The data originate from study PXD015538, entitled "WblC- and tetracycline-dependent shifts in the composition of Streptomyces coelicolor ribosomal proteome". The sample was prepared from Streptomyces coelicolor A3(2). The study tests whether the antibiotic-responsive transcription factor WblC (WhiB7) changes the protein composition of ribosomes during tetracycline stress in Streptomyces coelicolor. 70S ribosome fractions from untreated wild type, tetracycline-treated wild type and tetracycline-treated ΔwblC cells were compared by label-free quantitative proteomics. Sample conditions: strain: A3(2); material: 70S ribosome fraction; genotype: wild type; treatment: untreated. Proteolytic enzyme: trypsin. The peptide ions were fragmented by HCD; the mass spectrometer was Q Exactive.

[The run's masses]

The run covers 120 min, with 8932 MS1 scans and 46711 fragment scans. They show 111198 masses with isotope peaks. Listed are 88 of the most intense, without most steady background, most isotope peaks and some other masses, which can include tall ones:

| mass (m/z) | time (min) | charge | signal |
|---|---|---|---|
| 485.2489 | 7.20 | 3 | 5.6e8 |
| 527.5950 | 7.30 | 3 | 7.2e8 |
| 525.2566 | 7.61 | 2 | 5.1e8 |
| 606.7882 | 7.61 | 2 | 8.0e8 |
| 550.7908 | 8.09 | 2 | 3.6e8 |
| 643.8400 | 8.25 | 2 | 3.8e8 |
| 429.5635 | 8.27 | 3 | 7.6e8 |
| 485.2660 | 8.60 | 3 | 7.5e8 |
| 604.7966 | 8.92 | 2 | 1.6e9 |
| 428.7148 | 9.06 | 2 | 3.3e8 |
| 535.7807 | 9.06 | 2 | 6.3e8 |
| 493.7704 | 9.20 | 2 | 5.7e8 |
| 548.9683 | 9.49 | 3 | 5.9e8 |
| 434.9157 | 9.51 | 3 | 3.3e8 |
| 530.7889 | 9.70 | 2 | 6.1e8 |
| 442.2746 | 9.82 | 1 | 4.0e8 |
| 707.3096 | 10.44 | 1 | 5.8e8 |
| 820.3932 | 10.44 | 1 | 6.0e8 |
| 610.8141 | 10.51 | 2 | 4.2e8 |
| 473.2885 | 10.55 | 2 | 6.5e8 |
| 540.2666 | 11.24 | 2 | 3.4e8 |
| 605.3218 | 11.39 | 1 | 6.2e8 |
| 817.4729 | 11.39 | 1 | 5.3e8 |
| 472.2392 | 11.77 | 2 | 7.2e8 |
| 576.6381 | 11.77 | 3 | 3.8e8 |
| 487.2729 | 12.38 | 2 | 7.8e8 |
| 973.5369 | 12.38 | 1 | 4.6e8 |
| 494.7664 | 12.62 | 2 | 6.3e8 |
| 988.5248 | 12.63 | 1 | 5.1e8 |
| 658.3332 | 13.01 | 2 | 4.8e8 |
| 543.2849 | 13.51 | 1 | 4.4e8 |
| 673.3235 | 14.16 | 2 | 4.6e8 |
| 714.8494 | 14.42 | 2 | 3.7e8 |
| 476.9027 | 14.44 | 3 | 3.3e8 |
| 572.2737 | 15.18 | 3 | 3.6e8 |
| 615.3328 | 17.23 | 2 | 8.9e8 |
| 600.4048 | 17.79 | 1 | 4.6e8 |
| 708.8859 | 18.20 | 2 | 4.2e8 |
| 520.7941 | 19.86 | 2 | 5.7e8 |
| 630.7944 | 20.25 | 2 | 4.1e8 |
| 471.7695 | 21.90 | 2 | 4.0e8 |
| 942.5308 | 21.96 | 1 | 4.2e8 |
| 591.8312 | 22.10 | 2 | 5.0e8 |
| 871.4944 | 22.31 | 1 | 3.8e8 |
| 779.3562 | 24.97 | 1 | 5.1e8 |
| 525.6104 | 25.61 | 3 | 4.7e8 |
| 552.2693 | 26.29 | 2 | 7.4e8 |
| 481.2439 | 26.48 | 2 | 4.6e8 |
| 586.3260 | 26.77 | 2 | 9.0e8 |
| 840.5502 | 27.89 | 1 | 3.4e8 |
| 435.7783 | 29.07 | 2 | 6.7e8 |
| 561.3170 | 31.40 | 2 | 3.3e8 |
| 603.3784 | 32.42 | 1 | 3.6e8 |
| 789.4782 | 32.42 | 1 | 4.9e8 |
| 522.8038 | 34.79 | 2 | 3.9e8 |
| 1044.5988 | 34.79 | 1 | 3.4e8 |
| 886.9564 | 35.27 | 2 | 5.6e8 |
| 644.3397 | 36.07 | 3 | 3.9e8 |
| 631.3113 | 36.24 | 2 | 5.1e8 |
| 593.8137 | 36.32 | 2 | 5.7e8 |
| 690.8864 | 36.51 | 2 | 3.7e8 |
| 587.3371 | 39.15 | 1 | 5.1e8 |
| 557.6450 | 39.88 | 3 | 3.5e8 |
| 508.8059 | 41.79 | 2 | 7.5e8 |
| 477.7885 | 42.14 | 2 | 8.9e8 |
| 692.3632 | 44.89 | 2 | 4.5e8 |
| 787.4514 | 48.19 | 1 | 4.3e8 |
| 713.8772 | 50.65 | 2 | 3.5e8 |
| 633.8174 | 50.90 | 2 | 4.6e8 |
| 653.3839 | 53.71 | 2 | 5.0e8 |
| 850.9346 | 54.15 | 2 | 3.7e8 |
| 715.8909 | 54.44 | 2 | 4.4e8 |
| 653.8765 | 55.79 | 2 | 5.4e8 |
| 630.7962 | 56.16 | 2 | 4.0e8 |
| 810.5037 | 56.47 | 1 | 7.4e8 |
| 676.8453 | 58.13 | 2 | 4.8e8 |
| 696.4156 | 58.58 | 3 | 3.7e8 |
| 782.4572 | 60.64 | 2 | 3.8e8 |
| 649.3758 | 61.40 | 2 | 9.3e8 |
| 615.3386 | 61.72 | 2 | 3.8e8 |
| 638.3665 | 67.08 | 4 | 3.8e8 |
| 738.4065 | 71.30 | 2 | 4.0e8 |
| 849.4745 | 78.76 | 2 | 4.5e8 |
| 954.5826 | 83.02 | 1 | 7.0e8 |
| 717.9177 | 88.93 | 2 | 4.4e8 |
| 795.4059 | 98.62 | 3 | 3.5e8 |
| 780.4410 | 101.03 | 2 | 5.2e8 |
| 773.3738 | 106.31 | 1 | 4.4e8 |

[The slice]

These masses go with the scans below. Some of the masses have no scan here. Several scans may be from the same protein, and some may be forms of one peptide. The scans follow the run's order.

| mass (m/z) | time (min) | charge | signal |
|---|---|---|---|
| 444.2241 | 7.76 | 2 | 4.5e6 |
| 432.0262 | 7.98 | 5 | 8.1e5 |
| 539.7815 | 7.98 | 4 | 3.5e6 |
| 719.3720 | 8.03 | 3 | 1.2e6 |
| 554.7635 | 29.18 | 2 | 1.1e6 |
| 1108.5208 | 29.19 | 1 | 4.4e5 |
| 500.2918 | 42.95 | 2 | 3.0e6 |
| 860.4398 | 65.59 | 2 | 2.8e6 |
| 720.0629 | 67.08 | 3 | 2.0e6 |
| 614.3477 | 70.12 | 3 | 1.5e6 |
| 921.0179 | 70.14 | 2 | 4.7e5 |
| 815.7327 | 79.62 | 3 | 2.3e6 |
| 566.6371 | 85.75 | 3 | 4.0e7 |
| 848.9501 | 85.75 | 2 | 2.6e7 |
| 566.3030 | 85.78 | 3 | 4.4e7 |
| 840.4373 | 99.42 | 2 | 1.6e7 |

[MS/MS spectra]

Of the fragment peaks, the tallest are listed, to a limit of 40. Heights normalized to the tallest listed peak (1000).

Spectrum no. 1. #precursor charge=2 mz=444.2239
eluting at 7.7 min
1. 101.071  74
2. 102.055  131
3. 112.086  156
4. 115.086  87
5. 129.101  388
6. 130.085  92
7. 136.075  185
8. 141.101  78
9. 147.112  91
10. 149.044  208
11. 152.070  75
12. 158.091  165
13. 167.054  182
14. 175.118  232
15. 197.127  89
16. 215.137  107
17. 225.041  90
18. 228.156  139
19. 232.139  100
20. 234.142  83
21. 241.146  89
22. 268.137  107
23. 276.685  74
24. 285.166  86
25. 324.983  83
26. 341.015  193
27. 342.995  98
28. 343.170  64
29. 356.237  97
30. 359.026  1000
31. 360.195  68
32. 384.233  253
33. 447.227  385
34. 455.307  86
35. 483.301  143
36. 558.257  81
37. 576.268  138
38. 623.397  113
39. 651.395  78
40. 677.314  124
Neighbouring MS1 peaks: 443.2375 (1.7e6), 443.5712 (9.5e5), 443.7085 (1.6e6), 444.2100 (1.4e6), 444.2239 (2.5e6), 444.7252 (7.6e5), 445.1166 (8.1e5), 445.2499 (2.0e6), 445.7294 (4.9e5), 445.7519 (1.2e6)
Suggested sequence: unknown

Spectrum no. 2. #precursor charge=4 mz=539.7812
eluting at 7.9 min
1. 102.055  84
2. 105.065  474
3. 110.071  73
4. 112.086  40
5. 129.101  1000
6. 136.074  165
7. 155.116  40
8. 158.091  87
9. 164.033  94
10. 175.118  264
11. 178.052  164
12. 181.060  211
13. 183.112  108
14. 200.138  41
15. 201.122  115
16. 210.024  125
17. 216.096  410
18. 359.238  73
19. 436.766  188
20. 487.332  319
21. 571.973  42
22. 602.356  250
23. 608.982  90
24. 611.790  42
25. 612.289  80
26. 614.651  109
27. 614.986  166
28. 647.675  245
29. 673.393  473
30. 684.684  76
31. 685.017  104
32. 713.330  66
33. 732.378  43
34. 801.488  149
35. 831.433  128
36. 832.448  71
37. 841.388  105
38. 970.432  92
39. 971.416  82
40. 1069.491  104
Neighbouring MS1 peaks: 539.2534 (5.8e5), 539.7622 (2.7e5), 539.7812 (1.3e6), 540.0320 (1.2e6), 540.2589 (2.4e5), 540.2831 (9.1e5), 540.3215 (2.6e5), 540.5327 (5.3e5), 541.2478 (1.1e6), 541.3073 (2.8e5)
Suggested sequence: SQVEQARAQGNDAKADKLAR
Certainty: probable
Other contenders: none
Peak assignments:
y6 673.393
b2 216.096
y4 487.332
y1 175.118
y5 602.356
y18³⁺ 647.675
y8²⁺ 436.766
y17³⁺ isotope 614.986
y7 801.488
y17³⁺ 614.651
y1-NH3 158.091
imm(E) 102.055
y3 359.238
imm(R-NH3) 112.086

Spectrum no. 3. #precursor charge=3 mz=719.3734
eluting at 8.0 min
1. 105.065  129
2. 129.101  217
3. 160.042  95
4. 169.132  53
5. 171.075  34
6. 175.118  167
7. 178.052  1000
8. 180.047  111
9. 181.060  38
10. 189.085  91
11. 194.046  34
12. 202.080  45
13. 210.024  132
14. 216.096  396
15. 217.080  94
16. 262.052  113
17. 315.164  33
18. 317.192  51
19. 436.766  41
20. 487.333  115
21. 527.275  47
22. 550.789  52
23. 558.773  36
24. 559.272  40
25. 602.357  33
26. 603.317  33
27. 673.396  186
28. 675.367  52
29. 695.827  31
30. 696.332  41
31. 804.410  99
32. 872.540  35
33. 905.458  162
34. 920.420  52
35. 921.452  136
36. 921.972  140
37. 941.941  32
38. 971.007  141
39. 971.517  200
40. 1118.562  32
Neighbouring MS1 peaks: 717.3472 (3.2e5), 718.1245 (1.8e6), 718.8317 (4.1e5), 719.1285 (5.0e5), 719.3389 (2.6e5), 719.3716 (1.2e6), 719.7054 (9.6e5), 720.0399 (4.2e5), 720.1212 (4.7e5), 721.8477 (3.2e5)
Same neutral mass as scan 2, in a different charge state and at about the same time. Recurring here: that scan's b2, y1, y4, y5, y6 and y8²⁺.
Suggested sequence: SQVEQARAQGNDAKADKLAR
Certainty: probable
Other contenders: none
Peak assignments:
b2 216.096
y18²⁺ isotope 971.517
y6 673.396
y1 175.118
y18²⁺ 971.007
y4 487.333
y8²⁺ 436.766
b3 315.164
y5 602.357

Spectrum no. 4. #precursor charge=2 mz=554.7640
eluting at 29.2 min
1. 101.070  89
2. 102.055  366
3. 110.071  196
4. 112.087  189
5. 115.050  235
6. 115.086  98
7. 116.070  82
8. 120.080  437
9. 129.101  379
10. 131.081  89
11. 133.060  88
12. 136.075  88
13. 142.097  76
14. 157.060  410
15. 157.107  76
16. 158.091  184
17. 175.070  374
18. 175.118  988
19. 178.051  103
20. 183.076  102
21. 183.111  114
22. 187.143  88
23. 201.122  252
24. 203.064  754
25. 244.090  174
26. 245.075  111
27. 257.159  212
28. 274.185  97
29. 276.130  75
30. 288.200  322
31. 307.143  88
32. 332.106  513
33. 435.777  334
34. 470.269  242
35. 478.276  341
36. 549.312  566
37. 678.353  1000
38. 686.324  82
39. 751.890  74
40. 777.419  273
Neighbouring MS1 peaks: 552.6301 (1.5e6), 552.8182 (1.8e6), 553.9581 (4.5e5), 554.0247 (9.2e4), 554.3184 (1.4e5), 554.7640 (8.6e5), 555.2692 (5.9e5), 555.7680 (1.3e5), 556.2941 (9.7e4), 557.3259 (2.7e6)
Suggested sequence: SDEVEAGFVR
Certainty: secure
Other contenders: none
Peak assignments:
y6 678.353
y1 175.118
b2 203.064
y5 549.312
b3 332.106
imm(F) 120.080
a2 175.070
imm(E) 102.055
y4 478.276
y7 777.419
y2-NH3 257.159
imm(R-NH3) 112.087
y1-NH3 158.091
int DE 245.075
y2 274.185
y1-H2O 157.107
int AGF 276.130

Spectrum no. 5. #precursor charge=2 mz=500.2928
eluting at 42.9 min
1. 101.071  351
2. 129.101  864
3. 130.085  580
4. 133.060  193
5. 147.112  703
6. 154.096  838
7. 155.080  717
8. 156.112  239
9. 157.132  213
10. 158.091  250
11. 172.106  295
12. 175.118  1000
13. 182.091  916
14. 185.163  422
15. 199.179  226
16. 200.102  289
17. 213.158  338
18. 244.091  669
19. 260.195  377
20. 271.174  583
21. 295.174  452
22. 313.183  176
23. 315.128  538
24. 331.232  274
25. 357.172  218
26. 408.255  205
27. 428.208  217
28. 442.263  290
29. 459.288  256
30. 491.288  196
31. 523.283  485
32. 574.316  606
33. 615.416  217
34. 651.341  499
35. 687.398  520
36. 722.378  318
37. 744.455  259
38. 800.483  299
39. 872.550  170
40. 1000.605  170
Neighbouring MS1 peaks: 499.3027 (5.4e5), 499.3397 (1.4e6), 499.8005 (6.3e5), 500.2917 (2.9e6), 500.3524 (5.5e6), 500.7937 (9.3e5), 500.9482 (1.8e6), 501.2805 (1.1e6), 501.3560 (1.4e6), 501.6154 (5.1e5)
Suggested sequence: QALLDQALK
Certainty: secure
Other contenders: none
Peak assignments:
b2-H2O 182.091
y1-H2O 129.101
y1 147.112
int DQ 244.091
y5 574.316
y1-NH3 130.085
int DQA 315.128
y6 687.398
b6-H2O 651.341
b5-H2O 523.283
b3-H2O 295.174
y2 260.195
a1 101.071
b7-H2O 722.378
y7 800.483
a2 172.106
y4-NH3 442.263
b2 200.102
y3 331.232
y4 459.288
int LDQ 357.172
int LDQA 428.208
b4-H2O 408.255
prec-H2O²⁺ 491.288
b3 313.183

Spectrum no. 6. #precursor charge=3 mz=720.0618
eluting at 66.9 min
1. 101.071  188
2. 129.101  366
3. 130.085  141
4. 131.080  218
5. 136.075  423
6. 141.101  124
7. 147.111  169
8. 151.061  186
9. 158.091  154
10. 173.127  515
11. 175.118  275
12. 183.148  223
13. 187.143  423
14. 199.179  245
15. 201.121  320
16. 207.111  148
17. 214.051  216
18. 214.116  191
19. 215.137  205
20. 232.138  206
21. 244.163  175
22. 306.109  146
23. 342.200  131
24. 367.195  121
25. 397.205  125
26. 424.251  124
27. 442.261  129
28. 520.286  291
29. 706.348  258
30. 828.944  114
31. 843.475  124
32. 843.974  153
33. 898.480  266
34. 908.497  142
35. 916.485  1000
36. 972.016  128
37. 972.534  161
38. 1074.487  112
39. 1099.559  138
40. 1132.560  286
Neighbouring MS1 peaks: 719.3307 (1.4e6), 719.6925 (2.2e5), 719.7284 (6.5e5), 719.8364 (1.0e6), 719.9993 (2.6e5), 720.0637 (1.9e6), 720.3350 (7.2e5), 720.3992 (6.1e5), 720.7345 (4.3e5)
Suggested sequence: unknown

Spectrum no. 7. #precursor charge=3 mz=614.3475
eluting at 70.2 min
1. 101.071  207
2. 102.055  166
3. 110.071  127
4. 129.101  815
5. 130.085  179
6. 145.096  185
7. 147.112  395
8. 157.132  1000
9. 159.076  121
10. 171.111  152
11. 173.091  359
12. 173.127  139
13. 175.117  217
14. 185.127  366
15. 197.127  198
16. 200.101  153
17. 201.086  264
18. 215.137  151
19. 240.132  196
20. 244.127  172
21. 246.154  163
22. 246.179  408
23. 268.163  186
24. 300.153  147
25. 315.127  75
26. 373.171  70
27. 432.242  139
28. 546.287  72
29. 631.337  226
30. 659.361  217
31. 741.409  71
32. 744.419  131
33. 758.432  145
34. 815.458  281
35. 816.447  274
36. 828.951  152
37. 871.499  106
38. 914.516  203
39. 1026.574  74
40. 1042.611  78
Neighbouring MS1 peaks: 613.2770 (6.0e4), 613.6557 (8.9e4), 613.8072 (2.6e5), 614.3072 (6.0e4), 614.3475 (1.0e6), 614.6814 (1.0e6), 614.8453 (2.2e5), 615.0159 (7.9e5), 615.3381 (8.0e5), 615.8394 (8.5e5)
Suggested sequence: ALTAAELEKVALAQADVK
Certainty: secure
Other contenders: none
Peak assignments:
a2 157.132
y1-H2O 129.101
y2 246.179
y1 147.112
b2 185.127
int TA 173.091
y8 815.458
int AE 201.086
y6 631.337
imm(Q) 101.071
y9 914.516
int LT-H2O 197.127
b3-H2O 268.163
int TA-CO 145.096
y1-NH3 130.085
int TAA 244.127
imm(E) 102.055
int AQ 200.101
y16²⁺ 828.951
int VA 171.111
int LT 215.137
y4 432.242
y7 744.419
y10 1042.611
int QAD 315.127
b10 1026.574
int TAAE 373.171

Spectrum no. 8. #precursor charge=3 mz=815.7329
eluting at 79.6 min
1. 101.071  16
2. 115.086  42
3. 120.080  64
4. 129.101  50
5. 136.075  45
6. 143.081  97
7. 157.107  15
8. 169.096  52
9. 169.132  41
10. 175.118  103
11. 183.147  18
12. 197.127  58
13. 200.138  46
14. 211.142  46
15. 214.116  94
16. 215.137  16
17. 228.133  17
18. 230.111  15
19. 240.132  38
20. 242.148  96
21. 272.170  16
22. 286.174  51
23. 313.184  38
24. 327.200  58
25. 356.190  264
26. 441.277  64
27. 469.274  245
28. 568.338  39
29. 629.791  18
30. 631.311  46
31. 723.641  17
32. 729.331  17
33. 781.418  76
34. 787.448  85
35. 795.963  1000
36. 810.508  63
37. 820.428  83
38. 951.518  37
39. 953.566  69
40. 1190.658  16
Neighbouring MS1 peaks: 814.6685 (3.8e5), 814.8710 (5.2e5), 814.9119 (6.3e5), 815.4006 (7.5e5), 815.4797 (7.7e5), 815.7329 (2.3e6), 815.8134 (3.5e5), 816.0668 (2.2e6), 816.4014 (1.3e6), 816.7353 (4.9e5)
Suggested sequence: no confident match

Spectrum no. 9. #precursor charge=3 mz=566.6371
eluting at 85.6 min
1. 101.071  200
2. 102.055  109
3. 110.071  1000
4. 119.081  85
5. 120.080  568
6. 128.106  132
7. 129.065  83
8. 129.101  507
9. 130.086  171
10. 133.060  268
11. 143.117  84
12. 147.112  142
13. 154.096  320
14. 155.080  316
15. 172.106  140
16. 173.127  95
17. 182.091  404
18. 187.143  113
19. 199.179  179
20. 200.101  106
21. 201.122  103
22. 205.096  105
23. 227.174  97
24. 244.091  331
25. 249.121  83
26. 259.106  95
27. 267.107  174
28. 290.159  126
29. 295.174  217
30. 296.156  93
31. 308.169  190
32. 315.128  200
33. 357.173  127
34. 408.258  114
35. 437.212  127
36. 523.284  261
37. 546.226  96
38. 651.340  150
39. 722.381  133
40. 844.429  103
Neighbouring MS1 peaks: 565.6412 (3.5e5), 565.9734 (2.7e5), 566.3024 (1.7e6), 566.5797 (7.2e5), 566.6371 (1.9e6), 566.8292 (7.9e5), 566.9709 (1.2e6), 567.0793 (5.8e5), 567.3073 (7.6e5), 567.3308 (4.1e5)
Suggested sequence: QALLDQALKGLHEFGG isolated at M+1
Certainty: favoured
Other contenders: none
Peak assignments:
imm(H) 110.071
imm(F) 120.080
b2-H2O 182.091
int DQ 244.091
y2 133.060
b5-H2O 523.284
b3-H2O 295.174
a1 101.071
int DQA 315.128
int LL-CO 199.179
int HE 267.107
b6-H2O 651.340
a2 172.106
b7-H2O 722.381
int GLHE 437.212
b4-H2O 408.258
imm(E) 102.055
b2 200.101
int FG 205.096
y8 844.429
int LL 227.174
y5 546.226
b3-NH3 296.156

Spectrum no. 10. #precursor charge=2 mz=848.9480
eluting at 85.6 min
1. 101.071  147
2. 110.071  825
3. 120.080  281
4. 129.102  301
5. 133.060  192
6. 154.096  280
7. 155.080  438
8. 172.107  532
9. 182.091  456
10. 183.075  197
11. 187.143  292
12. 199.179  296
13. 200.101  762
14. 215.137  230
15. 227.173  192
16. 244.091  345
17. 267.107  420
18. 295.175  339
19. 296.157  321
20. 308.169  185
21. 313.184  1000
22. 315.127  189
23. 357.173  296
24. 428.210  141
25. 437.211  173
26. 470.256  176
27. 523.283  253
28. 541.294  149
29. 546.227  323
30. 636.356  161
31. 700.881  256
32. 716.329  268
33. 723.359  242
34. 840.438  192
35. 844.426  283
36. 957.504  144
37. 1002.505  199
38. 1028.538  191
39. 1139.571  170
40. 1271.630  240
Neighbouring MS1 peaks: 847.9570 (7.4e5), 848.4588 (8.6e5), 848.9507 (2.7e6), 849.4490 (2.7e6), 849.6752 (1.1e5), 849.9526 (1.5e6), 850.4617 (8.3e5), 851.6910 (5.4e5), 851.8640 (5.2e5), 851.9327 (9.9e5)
Against scan 5, this peptide measures about 697.31 Da heavier. Shared peaks include that scan's b2 and b3. Moved by the same mass: scan 5's y1 to 844.426 (y8 here), y2 to 957.504 (y9 here), y3 to 1028.538 (y10 here), y5 to 1271.630 (y12 here).
Suggested sequence: QALLDQALKGLHEFGG
Certainty: secure
Other contenders: none
Peak assignments:
b3 313.184
imm(H) 110.071
b2 200.101
a2 172.107
b2-H2O 182.091
int HE 267.107
int DQ 244.091
b3-H2O 295.175
y5 546.227
b3-NH3 296.157
int LL-CO 199.179
int LDQ 357.173
y8 844.426
imm(F) 120.080
y7 716.329
b13-NH3²⁺ 700.881
b5-H2O 523.283
b7-NH3 723.359
y12 1271.630
b2-NH3 183.075
prec-NH3²⁺ 840.438
int LL 227.173
y2 133.060
y10 1028.538
int DQA 315.127
int GLH 308.169
y9-H2O²⁺ 470.256
int GLHE 437.211
y11-NH3 1139.571
b12-NH3²⁺ 636.356
b5 541.294
a1 101.071
y9 957.504
int LDQA 428.210

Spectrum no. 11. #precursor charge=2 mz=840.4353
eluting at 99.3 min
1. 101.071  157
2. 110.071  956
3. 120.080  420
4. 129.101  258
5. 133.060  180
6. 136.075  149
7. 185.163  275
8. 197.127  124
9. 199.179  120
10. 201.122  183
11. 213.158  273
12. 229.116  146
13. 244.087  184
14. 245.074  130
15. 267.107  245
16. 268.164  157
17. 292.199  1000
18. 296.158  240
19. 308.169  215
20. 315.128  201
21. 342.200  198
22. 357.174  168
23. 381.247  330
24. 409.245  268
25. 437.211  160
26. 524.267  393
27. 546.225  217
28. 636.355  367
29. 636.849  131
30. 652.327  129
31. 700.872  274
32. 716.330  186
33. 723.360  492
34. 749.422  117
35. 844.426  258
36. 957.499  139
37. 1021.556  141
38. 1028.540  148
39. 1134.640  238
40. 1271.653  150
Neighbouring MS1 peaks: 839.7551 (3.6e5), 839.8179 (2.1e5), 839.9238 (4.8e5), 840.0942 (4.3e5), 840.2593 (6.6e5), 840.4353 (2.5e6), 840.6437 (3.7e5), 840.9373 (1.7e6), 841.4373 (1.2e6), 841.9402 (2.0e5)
Against scan 10, the neutral mass is about 17.03 Da lighter. Recurring here: scan 10's y2, y5, y7, y8, y9 and y10. Moved by the same mass: that scan's b3 to 296.158, b5 to 524.267.
Suggested sequence: [-17.0265]-QALLDQALKGLHEFGG
Certainty: secure
Other contenders: none
Peak assignments:
imm(H) 110.071
b7 723.360
imm(F) 120.080
b5 524.267
b12²⁺ 636.355
a4 381.247
b13²⁺ 700.872
b4 409.245
y8 844.426
int HE 267.107
b3 296.158
b11 1134.640
y5 546.225
int GLH 308.169
int DQA 315.128
int LLD 342.200
y7 716.330
int LD-CO 201.122
y2 133.060
int LDQ 357.174
int GLHE 437.211
a3 268.164
imm(Q) 101.071
y10 1028.540
int LD 229.116
b10 1021.556
y9 957.499
b6 652.327

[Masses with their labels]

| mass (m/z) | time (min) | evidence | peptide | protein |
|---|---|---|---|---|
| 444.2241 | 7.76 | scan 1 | no label | - |
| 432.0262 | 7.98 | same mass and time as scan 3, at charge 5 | SQVEQARAQGNDAKADKLAR | Uncharacterized protein (Q9L295) |
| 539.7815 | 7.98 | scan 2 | SQVEQARAQGNDAKADKLAR | Uncharacterized protein (Q9L295) |
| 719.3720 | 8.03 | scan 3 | SQVEQARAQGNDAKADKLAR | Uncharacterized protein (Q9L295) |
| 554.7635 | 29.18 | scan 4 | SDEVEAGFVR | truA |
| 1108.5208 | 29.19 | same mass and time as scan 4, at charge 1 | SDEVEAGFVR | truA |
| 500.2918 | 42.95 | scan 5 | QALLDQALK | Uncharacterized protein (Q9L295) |
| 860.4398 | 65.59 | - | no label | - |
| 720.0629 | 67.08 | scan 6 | no label | - |
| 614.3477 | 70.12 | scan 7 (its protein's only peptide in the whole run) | ALTAAELEKVALAQADVK | Lipoprotein (O86780) (rests on one peptide) |
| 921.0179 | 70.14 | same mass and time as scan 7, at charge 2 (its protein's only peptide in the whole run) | ALTAAELEKVALAQADVK | Lipoprotein (O86780) (rests on one peptide) |
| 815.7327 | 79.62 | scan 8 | no label | - |
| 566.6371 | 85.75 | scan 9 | QALLDQALKGLHEFGG isolated at M+1 (uncertain) | Uncharacterized protein (Q9L295), if the peptide is right |
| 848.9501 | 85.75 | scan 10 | QALLDQALKGLHEFGG | Uncharacterized protein (Q9L295) |
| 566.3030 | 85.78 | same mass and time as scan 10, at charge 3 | QALLDQALKGLHEFGG | Uncharacterized protein (Q9L295) |
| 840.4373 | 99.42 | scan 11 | [-17.0265]-QALLDQALKGLHEFGG | Uncharacterized protein (Q9L295) |

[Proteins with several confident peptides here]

- Scans 2, 3, 5, 10 and 11: 3 peptides of Uncharacterized protein (SCO1512, Q9L295). These scans cover residues 6-25 and 31-46 of its 46 residues. Scan 9 may belong here too.